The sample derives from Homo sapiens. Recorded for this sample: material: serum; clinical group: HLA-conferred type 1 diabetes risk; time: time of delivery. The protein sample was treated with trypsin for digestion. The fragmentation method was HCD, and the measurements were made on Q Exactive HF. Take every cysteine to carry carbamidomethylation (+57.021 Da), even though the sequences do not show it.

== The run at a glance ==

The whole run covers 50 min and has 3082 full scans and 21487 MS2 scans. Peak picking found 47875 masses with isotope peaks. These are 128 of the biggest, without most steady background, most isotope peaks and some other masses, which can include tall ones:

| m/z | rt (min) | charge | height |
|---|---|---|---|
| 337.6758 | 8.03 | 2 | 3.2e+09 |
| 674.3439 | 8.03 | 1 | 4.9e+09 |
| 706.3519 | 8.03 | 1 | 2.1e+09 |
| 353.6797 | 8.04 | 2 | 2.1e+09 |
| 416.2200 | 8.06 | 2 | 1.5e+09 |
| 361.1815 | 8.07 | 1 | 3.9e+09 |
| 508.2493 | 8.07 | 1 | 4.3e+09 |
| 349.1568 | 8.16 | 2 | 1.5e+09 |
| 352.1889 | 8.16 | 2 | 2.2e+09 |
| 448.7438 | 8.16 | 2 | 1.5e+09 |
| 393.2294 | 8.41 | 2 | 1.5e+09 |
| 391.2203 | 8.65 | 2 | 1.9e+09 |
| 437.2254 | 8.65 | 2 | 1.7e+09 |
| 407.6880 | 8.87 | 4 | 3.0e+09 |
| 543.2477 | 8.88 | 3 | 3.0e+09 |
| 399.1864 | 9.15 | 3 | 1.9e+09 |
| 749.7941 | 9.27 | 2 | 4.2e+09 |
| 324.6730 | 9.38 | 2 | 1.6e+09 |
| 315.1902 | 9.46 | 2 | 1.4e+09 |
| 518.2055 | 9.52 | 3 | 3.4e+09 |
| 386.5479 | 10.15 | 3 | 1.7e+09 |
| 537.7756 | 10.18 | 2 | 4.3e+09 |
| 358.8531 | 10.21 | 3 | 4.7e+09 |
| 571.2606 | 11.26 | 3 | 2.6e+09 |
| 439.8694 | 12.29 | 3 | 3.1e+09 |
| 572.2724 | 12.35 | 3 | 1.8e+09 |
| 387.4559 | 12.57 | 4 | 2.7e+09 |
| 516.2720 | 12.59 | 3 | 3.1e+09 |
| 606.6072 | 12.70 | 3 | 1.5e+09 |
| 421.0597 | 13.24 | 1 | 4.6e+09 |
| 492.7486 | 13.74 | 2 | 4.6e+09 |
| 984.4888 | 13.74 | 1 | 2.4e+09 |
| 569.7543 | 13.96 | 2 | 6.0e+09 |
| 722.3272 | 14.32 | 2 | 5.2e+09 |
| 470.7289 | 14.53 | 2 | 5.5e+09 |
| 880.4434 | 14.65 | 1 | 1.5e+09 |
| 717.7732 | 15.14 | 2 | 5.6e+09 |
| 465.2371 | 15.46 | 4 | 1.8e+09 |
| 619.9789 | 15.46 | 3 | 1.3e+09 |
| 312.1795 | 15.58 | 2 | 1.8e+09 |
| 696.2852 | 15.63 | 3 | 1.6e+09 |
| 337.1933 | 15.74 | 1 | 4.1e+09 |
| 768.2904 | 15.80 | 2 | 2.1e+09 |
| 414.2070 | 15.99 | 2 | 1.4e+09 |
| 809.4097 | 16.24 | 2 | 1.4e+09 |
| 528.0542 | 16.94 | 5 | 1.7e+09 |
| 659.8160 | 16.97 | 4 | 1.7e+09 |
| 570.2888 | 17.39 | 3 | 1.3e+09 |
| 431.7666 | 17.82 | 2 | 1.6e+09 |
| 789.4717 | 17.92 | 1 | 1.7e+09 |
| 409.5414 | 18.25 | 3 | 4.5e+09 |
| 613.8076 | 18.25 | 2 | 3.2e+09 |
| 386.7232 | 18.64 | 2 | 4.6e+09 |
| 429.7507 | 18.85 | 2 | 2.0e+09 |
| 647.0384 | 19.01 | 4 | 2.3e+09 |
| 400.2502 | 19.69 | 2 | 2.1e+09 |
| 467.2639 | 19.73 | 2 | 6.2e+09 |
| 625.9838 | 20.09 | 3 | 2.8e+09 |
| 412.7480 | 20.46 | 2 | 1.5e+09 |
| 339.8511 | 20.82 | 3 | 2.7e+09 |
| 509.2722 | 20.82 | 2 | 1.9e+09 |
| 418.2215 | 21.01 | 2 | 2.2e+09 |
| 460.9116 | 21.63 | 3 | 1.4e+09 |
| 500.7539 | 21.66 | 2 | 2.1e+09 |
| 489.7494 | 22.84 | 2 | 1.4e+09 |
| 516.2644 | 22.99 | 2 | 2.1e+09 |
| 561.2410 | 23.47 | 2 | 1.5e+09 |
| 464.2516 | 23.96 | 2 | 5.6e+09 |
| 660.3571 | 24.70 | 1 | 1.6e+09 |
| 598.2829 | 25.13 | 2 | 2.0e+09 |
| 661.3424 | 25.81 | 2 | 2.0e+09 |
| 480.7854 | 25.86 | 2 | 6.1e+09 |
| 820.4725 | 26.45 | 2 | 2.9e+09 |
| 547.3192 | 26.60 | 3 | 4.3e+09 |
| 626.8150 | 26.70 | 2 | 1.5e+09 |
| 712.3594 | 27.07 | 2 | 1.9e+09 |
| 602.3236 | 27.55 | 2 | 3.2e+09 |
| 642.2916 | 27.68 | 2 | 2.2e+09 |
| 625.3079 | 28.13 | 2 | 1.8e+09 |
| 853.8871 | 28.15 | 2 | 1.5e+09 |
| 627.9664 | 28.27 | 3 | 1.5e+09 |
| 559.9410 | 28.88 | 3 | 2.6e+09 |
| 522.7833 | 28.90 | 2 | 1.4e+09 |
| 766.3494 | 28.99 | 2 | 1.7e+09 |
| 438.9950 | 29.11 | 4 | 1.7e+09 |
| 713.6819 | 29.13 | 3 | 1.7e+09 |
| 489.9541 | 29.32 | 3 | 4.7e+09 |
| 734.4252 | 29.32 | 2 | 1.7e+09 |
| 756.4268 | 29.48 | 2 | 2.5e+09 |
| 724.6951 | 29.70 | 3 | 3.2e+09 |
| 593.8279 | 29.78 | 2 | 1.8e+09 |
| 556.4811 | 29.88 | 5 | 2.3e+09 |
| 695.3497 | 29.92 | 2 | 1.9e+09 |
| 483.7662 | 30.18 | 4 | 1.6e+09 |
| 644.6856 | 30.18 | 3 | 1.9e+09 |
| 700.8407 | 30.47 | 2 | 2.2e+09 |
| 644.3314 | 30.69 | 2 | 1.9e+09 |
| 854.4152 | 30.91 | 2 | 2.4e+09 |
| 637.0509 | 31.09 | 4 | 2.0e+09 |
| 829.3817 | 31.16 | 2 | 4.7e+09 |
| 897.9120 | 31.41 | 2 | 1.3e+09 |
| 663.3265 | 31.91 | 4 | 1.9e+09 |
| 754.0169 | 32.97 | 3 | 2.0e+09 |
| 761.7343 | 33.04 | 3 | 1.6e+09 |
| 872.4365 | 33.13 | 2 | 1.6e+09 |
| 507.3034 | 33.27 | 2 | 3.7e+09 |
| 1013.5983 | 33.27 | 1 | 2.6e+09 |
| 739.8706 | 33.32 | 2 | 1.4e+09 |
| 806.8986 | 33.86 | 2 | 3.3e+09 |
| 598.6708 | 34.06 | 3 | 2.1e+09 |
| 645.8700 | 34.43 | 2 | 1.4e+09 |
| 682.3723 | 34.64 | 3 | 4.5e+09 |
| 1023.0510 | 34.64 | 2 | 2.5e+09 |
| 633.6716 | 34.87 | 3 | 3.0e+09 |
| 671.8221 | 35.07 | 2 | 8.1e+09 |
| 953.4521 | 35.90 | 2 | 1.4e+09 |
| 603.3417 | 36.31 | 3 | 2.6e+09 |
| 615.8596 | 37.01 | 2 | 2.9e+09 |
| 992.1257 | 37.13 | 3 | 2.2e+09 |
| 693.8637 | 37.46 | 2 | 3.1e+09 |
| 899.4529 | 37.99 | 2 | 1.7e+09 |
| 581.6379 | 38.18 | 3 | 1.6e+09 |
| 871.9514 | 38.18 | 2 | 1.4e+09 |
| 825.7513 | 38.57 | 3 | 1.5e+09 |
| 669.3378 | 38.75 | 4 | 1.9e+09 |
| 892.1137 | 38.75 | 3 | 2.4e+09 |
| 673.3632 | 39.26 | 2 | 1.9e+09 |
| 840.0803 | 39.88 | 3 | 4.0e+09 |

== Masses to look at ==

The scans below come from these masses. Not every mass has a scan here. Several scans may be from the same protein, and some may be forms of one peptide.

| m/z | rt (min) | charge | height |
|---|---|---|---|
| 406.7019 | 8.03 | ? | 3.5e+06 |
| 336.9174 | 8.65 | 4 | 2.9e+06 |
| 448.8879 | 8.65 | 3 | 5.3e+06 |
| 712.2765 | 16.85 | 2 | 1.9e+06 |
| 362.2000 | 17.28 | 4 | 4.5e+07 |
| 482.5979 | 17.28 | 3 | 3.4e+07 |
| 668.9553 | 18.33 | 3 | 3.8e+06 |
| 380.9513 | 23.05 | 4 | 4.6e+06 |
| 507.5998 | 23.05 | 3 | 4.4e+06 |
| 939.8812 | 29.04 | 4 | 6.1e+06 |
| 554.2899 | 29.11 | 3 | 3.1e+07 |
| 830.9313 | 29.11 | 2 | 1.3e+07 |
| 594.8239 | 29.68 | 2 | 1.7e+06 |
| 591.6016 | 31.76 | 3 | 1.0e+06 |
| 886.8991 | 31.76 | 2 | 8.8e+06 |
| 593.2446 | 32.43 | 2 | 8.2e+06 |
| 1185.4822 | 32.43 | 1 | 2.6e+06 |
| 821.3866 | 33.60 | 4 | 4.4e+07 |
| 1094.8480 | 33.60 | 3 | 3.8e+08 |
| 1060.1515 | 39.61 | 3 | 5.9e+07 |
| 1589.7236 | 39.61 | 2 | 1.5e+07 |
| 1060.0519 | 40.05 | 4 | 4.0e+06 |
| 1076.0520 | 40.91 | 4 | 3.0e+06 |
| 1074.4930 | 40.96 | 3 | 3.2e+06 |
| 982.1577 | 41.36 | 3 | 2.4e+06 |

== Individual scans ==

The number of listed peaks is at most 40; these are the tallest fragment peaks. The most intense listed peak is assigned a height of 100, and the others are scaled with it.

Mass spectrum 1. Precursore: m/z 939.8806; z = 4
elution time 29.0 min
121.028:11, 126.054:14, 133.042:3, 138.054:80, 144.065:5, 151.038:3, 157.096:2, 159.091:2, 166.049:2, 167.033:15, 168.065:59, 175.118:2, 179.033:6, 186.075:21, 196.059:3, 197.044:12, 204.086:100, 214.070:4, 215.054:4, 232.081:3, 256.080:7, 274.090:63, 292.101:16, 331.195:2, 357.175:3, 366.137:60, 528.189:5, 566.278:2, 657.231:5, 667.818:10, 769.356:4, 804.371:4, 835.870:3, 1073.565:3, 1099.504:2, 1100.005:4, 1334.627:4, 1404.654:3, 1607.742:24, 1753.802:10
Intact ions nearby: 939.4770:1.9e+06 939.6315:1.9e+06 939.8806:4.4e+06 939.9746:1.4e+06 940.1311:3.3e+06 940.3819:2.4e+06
Matches: none found

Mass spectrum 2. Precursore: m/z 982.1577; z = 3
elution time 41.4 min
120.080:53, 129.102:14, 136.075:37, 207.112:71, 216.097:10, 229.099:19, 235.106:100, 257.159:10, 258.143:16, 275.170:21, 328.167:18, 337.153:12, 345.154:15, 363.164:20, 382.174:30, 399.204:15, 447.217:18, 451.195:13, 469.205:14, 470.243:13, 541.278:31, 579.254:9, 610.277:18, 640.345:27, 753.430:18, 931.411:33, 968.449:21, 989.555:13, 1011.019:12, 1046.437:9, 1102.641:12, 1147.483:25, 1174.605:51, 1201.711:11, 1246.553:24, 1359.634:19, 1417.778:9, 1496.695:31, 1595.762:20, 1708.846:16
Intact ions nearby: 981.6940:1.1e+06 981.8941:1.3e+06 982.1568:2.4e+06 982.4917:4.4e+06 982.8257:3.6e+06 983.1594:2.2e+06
Matches:
1. AYFSQPMVAAAVIVHLVTDGTYYGDQK | 99%
Explained peaks: y2+ 275.170; y4+ 447.217; y5+ 610.277; y8+ 931.411; y9+ 1046.437; y10+ 1147.483; y11+ 1246.553; y12+ 1359.634; y13+ 1496.695; y14+ 1595.762; y15+ 1708.846; y19++ 1011.019; y22++ 1174.605; b2+ 235.106; b3+ 382.174; b4+ 469.205; y1-H2O+ 129.102; y2-H2O+ 257.159; y2-NH3+ 258.143; b4-H2O+ 451.195; b5-H2O+ 579.254; a2+ 207.112; SQ internal 216.097; PM internal 229.099; PMV internal 328.167; FSQ-H2O internal 345.154; FSQ internal 363.164; PMVA internal 399.204; PMVAA internal 470.243; PMVAAA internal 541.278; Imm-F 120.080; Imm-Y 136.075

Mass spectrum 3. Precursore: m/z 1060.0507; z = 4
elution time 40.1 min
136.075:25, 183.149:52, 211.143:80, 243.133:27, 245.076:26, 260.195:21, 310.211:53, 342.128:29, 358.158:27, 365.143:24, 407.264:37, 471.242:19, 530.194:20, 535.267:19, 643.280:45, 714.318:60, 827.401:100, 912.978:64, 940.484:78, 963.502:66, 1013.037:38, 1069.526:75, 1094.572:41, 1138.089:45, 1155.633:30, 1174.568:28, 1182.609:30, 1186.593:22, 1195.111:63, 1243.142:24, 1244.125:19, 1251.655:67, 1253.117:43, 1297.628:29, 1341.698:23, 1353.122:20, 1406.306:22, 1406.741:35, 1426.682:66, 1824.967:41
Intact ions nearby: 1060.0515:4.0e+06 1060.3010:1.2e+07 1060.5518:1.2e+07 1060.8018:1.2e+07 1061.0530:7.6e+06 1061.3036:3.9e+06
Matches:
1. YNHDIALLELDEPLVLNSYVTPICIADKEYTNIFLK | 99%
Explained peaks: y2+ 260.195; y3+ 407.264; y9+ 1155.633; y11+ 1341.698; y15++ 912.978; y16++ 963.502; y17++ 1013.037; y18++ 1094.572; y19++ 1138.089; y20++ 1195.111; y21++ 1251.655; b4+ 530.194; b5+ 643.280; b6+ 714.318; b7+ 827.401; b8+ 940.484; b9+ 1069.526; b9++ 535.267; b10+ 1182.609; b11+ 1297.628; b12+ 1426.682; y20-NH3++ 1186.593; y21-NH3++ 1243.142; PL-CO internal 183.149; PL internal 211.143; LE internal 243.133; DE internal 245.076; PLV internal 310.211; DEP internal 342.128; ELD internal 358.158; NSY internal 365.143; LELD internal 471.242; Imm-Y 136.075

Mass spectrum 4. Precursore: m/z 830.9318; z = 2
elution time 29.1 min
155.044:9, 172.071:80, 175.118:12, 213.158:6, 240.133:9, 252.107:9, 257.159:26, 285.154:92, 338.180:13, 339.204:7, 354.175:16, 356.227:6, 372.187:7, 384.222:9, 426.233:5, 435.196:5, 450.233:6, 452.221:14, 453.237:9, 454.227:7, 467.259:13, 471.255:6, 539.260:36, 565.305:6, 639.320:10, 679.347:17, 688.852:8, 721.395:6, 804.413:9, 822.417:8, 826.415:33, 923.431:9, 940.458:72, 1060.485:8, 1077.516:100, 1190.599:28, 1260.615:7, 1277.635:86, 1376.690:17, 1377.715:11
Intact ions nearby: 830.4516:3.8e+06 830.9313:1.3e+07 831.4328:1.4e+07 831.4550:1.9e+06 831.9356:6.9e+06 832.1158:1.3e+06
Matches:
1. GNLVSIHNFNINYR | 99%
Explained peaks: y1+ 175.118; y2+ 338.180; y3+ 452.221; y4+ 565.305; y5+ 679.347; y6+ 826.415; y7+ 940.458; y8+ 1077.516; y8++ 539.260; y9+ 1190.599; y10+ 1277.635; y10++ 639.320; y11+ 1376.690; y11++ 688.852; b2+ 172.071; b3+ 285.154; b4+ 384.222; b5+ 471.255; b7+ 721.395; y3-NH3+ 435.196; y7-NH3+ 923.431; y8-NH3+ 1060.485; y10-NH3+ 1260.615; b2-NH3+ 155.044; b5-NH3+ 454.227; a3+ 257.159; a4+ 356.227; prec-NH3++ 822.417; LV internal 213.158; HN internal 252.107

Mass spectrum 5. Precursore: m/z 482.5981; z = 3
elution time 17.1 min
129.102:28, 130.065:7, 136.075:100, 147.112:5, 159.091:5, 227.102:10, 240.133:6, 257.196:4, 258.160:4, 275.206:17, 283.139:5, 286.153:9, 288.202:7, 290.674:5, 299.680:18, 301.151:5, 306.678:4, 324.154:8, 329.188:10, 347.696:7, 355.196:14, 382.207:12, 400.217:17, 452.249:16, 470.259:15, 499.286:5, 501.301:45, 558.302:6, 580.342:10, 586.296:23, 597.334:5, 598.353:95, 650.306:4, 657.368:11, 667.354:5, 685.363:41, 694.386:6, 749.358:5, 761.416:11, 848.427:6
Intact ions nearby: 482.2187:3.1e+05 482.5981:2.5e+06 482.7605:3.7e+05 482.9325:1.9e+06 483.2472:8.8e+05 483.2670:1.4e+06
Matches:
1. GDKVWVYPPEKK | 99%
Explained peaks: y1+ 147.112; y2+ 275.206; y4+ 501.301; y5+ 598.353; y5++ 299.680; y6+ 761.416; b3+ 301.151; b4+ 400.217; b5+ 586.296; b6+ 685.363; b7+ 848.427; y1-H2O+ 129.102; y2-H2O+ 257.196; y5-H2O+ 580.342; y5-H2O++ 290.674; b3-H2O+ 283.139; b4-H2O+ 382.207; b6-H2O+ 667.354; a5+ 558.302; a6+ 657.368; PE internal 227.102; VW-CO internal 258.160; VW internal 286.153; PPE internal 324.154; PEK internal 355.196; PPEK internal 452.249; Imm-Y 136.075; Imm-W 159.091

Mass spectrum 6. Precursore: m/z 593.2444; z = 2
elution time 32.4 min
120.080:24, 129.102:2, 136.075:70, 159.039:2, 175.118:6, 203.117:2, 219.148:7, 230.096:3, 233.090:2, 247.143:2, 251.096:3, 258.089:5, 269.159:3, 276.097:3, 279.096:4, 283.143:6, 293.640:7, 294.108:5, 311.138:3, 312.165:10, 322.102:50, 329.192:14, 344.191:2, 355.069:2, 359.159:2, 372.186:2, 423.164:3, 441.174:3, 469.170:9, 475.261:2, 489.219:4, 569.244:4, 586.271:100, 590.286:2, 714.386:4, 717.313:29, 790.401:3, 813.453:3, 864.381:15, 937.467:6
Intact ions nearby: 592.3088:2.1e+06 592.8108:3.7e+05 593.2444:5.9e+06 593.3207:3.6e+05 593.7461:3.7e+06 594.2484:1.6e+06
Matches:
1. [+43.0058]-DYFMPCPGR | 85%
Explained peaks: y1+ 175.118; y3+ 329.192; y4+ 489.219; y5+ 586.271; y5++ 293.640; y6+ 717.313; y6++ 359.159; y7+ 864.381; b1+ 159.039; b2+ 322.102; b3+ 469.170; y3-NH3+ 312.165; y5-NH3+ 569.244; a2+ 294.108; a3+ 441.174; PC-CO internal 230.096; PC internal 258.089; YF-CO internal 283.143; YF internal 311.138; Imm-F 120.080; Imm-Y 136.075

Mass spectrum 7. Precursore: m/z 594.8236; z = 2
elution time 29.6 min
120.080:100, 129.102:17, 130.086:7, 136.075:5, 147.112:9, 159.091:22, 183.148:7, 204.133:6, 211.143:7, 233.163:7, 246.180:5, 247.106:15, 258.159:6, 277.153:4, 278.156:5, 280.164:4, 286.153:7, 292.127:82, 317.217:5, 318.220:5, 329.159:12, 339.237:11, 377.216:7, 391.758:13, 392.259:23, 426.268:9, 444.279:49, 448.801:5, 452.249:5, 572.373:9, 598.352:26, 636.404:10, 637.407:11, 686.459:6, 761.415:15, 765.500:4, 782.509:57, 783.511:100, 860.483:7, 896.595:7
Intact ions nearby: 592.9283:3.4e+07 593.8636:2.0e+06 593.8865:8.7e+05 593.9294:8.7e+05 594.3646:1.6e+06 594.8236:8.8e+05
Matches:
1. [+43.0058]-VWVYPPEKK | 35%
Explained peaks: y1+ 147.112; y5+ 598.352; y6+ 761.415; y7+ 860.483; b2+ 329.159; y1-H2O+ 129.102; y1-NH3+ 130.086; Imm-Y 136.075; Imm-W 159.091

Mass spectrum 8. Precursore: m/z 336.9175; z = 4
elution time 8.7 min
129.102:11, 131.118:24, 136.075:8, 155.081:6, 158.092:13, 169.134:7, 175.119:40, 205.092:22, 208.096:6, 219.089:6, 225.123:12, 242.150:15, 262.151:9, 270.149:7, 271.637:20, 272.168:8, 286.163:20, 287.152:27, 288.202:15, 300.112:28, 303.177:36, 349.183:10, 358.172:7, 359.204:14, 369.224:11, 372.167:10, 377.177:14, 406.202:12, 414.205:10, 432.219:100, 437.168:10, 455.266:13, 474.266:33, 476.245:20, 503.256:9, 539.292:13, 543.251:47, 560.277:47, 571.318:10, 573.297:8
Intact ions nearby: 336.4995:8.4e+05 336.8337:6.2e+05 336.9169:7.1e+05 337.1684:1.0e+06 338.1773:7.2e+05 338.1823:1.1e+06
Matches:
1. CKPGYHVPGSSR | 99%
Explained peaks: y1+ 175.119; y2+ 262.151; y3+ 349.183; y4+ 406.202; y5+ 503.256; b6++ 372.167; y1-NH3+ 158.092; Imm-Y 136.075

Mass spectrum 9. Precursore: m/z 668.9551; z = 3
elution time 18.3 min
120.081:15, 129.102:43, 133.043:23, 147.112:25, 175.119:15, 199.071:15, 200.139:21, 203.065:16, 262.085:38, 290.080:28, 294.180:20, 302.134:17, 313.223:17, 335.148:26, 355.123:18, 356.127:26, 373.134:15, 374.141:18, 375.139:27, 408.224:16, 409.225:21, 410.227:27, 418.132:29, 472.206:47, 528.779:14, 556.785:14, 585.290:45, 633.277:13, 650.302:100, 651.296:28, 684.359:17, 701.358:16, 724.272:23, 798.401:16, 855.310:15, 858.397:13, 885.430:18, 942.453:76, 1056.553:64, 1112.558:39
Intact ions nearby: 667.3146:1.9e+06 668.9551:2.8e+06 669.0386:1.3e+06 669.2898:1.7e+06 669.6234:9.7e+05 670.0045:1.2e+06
Matches:
1. CEDSDASQGLGSNVIHCR | 99%
Explained peaks: y1+ 175.119; y2+ 335.148; y3+ 472.206; y4+ 585.290; y5+ 684.359; y6+ 798.401; y7+ 885.430; y8+ 942.453; y10+ 1112.558; y10++ 556.785; b2+ 290.080; a1+ 133.043; a2+ 262.085

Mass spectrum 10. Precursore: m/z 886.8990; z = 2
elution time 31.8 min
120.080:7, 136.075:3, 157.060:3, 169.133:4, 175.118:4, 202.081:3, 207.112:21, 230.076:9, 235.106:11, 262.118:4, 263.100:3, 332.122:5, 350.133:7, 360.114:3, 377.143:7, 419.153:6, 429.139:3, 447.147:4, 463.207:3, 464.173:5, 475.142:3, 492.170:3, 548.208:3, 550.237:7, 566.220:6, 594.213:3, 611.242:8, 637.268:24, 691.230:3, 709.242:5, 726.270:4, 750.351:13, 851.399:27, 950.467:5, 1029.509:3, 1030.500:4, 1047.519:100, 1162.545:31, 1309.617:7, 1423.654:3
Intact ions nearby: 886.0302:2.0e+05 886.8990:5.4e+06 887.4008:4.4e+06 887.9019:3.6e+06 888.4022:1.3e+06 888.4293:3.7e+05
Matches:
1. SFDNFDPVTLSSCQR | 99%
Explained peaks: y1+ 175.118; y3+ 463.207; y4+ 550.237; y5+ 637.268; y6+ 750.351; y7+ 851.399; y8+ 950.467; y9+ 1047.519; y10+ 1162.545; y11+ 1309.617; y12+ 1423.654; b2+ 235.106; b3+ 350.133; b4+ 464.173; b5+ 611.242; b6+ 726.270; y9-H2O+ 1029.509; y9-NH3+ 1030.500; b3-H2O+ 332.122; b4-NH3+ 447.147; b5-NH3+ 594.213; b6-NH3+ 709.242; a2+ 207.112; DN-CO internal 202.081; DN internal 230.076; NF internal 262.118; FD internal 263.100; FDN internal 377.143; DNFD internal 492.170; Imm-F 120.080

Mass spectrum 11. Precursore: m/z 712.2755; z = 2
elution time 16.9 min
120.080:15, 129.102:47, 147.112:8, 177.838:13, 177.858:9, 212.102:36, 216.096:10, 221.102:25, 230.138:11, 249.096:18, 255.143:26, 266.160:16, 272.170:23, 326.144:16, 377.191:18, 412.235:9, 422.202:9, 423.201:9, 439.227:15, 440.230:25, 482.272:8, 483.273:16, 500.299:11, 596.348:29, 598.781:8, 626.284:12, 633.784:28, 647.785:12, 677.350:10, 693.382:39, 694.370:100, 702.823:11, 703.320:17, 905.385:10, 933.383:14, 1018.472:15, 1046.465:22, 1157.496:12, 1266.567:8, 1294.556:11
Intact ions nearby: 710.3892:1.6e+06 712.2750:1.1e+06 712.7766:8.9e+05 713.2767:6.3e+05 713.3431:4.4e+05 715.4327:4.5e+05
Matches: unassigned

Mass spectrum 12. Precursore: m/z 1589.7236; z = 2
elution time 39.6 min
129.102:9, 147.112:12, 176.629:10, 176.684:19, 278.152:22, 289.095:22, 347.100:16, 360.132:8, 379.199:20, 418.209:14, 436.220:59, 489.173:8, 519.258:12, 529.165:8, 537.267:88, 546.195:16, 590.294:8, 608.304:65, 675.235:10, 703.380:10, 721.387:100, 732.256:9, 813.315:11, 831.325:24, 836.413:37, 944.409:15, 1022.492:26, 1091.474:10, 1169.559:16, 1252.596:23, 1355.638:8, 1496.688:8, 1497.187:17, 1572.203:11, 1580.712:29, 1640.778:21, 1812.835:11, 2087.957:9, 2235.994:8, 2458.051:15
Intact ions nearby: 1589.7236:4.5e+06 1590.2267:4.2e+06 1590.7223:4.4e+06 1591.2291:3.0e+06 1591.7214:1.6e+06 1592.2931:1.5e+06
Matches:
1. GECQAEGVLFFQGDREWFWDLATGTMK | 99%
Explained peaks: y1+ 147.112; y2+ 278.152; y3+ 379.199; y4+ 436.220; y5+ 537.267; y6+ 608.304; y7+ 721.387; y8+ 836.413; y9+ 1022.492; y10+ 1169.559; y11+ 1355.638; y13+ 1640.778; y15+ 1812.835; y17+ 2087.957; y21++ 1252.596; y25++ 1496.688; b3+ 347.100; b5+ 546.195; b6+ 675.235; b7+ 732.256; b8+ 831.325; b9+ 944.409; b10+ 1091.474; b20+ 2458.051; y1-H2O+ 129.102; y4-H2O+ 418.209; y5-H2O+ 519.258; y6-H2O+ 590.294; y7-H2O+ 703.380; b5-NH3+ 529.165; b8-H2O+ 813.315; prec-H2O++ 1580.712; CQ internal 289.095; CQA internal 360.132; ECQA internal 489.173; y25++ isotope 1497.187

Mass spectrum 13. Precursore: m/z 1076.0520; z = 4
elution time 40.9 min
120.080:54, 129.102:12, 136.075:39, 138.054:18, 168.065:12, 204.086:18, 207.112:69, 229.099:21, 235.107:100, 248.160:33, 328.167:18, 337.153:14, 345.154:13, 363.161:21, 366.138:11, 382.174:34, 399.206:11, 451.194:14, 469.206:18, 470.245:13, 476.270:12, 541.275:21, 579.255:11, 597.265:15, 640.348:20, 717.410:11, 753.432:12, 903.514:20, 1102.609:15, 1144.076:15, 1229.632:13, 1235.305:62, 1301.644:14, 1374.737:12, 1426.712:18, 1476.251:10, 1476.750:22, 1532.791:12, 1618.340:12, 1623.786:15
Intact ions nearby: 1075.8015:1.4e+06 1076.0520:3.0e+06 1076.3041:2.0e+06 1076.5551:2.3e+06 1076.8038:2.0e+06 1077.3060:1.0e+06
Matches:
1. AYFSQPMVAAAVIVHLVTDGTYYGDQKQETISVQLLDTK with an M+1 precursor | 90%
Explained peaks: y2+ 248.160; y4+ 476.270; y6+ 717.410; y8+ 903.514; y12+ 1374.737; y20++ 1144.076; y23++ 1301.644; y25++ 1426.712; y26++ 1476.251; y27++ 1532.791; y34+++ 1235.305; b2+ 235.107; b3+ 382.174; b4+ 469.206; b5+ 597.265; y1-H2O+ 129.102; b4-H2O+ 451.194; b5-H2O+ 579.255; a2+ 207.112; PM internal 229.099; PMV internal 328.167; PMVA internal 399.206; PMVAA internal 470.245; PMVAAA internal 541.275; Imm-F 120.080; Imm-Y 136.075; y26++ isotope 1476.750

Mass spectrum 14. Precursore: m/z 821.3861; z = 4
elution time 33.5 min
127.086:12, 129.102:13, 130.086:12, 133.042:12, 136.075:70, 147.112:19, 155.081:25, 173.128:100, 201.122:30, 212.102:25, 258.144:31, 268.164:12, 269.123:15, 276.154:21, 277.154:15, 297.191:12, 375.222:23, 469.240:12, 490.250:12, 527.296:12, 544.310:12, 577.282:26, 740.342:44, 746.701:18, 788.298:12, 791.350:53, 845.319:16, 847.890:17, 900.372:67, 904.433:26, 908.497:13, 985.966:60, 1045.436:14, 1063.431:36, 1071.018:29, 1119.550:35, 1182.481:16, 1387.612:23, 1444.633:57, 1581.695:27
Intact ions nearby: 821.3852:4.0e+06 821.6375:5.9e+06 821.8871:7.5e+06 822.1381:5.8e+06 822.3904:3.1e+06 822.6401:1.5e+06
Matches:
1. SLGPNSCSANGPGLYLIHGPNLYCYSDVEK | 99%
Explained peaks: y1+ 147.112; y2+ 276.154; y3+ 375.222; y4+ 490.250; y5+ 577.282; y6+ 740.342; y7+ 900.372; y8+ 1063.431; y11+ 1387.612; y12+ 1444.633; y13+ 1581.695; y13++ 791.350; y14++ 847.890; y15++ 904.433; y16++ 985.966; y18++ 1071.018; y19++ 1119.550; y19+++ 746.701; b2+ 201.122; b3+ 258.144; b5+ 469.240; b11+ 1045.436; y1-H2O+ 129.102; y1-NH3+ 130.086; b13-NH3+ 1182.481; a2+ 173.128; GP-CO internal 127.086; GP internal 155.081; PN internal 212.102; LGP internal 268.164; GPN internal 269.123; LY internal 277.154; YLIH internal 527.296; PGLYL internal 544.310; Imm-C(cam) 133.042; Imm-Y 136.075

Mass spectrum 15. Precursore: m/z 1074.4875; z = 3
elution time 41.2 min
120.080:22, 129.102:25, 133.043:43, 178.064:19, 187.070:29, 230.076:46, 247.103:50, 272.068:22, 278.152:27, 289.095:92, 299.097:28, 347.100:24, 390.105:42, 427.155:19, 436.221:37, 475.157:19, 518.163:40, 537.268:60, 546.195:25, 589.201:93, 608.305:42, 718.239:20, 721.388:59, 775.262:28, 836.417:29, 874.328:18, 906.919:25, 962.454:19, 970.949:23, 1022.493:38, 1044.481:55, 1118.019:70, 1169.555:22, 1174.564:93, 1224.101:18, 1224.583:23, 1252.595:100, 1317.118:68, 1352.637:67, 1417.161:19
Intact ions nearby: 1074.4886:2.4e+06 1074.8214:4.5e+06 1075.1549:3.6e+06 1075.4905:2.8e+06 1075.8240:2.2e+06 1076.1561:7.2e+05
Relative to scan 12, this peptide measures about 43.01 Da heavier. The peaks in common include scan 12's y4+, y5+, y6+, y7+, y8+, y9+, y10+ and y21++. Moved by the same mass: scan 12's b3+ to 390.105, b5+ to 589.201, b6+ to 718.239, b7+ to 775.262, b8+ to 874.328.
Matches:
1. [+43.0058]-GECQAEGVLFFQGDREWFWDLATGTMK | 85%
Explained peaks: y2+ 278.152; y4+ 436.221; y5+ 537.268; y6+ 608.305; y7+ 721.388; y8+ 836.417; y9+ 1022.493; y10+ 1169.555; y15++ 906.919; y16++ 970.949; y17++ 1044.481; y18++ 1118.019; y19++ 1174.564; y20++ 1224.101; y21++ 1252.595; y22++ 1317.118; y23++ 1352.637; b2+ 230.076; b3+ 390.105; b4+ 518.163; b5+ 589.201; b6+ 718.239; b7+ 775.262; b8+ 874.328; y1-H2O+ 129.102; EG internal 187.070; CQ internal 289.095; Imm-F 120.080; Imm-C(cam) 133.043

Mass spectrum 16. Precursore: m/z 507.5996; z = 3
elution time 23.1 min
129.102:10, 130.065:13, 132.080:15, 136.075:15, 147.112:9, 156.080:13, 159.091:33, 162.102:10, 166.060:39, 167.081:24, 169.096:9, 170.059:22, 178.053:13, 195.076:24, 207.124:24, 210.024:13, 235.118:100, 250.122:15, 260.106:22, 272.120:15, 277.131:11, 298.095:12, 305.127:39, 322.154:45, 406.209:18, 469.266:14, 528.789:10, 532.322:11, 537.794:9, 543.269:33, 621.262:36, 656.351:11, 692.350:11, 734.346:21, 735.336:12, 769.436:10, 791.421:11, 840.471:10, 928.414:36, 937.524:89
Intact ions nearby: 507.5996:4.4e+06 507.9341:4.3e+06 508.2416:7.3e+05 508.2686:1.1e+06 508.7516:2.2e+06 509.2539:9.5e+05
Matches:
1. WYPHPALIHCVK | 99%
Explained peaks: y1+ 147.112; y3+ 406.209; y4+ 543.269; y5+ 656.351; y6+ 769.436; y7+ 840.471; y8+ 937.524; y8++ 469.266; y9++ 537.794; y1-H2O+ 129.102; a2+ 322.154; PALIH internal 532.322; PALIHC internal 692.350; Imm-Y 136.075; Imm-W 159.091

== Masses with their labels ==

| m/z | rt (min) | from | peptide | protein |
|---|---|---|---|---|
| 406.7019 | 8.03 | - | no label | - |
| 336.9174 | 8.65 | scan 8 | CKPGYHVPGSSR | PAPPA |
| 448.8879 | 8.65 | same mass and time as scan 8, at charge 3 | CKPGYHVPGSSR | PAPPA |
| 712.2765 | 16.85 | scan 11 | no label | - |
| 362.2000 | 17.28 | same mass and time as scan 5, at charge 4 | GDKVWVYPPEKK | HPX |
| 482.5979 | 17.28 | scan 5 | GDKVWVYPPEKK | HPX |
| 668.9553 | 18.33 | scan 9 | CEDSDASQGLGSNVIHCR | PAPPA |
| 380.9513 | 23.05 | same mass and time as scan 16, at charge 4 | WYPHPALIHCVK | PAPPA |
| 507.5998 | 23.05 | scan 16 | WYPHPALIHCVK | PAPPA |
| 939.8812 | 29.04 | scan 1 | no label | - |
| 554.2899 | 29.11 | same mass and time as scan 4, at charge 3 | GNLVSIHNFNINYR | PRG2 |
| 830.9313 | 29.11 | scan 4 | GNLVSIHNFNINYR | PRG2 |
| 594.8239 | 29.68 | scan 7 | [+43.0058]-VWVYPPEKK (only a guess) | HPX, if the peptide is right |
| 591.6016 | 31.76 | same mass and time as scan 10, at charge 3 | SFDNFDPVTLSSCQR | PAPPA |
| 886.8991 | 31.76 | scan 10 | SFDNFDPVTLSSCQR | PAPPA |
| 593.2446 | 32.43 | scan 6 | [+43.0058]-DYFMPCPGR | HPX |
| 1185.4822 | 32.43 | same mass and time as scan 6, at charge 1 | [+43.0058]-DYFMPCPGR | HPX |
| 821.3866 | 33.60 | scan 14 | SLGPNSCSANGPGLYLIHGPNLYCYSDVEK | HPX |
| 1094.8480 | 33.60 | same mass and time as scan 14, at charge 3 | SLGPNSCSANGPGLYLIHGPNLYCYSDVEK | HPX |
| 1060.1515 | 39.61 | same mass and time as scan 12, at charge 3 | GECQAEGVLFFQGDREWFWDLATGTMK | HPX |
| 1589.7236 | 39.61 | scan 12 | GECQAEGVLFFQGDREWFWDLATGTMK | HPX |
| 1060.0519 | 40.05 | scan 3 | YNHDIALLELDEPLVLNSYVTPICIADKEYTNIFLK | F9 |
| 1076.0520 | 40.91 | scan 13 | AYFSQPMVAAAVIVHLVTDGTYYGDQKQETISVQLLDTK with an M+1 precursor | PAPPA |
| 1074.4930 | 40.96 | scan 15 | [+43.0058]-GECQAEGVLFFQGDREWFWDLATGTMK | HPX |
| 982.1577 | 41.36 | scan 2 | AYFSQPMVAAAVIVHLVTDGTYYGDQK | PAPPA |

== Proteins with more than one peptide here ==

- Scans 2, 8, 9, 10, 13 and 16: 6 peptides of Pappalysin-1 (PAPPA, Q13219). These scans cover residues 1088-1126, 1180-1194, 1377-1388, 1442-1459 and 1545-1556 of its 1627 residues.
- Scans 5, 6, 12, 14 and 15: 4 peptides of Hemopexin (HPX, P02790). These scans cover residues 113-124, 152-178, 226-234 and 412-441 of its 462 residues. Scan 7 may belong here too.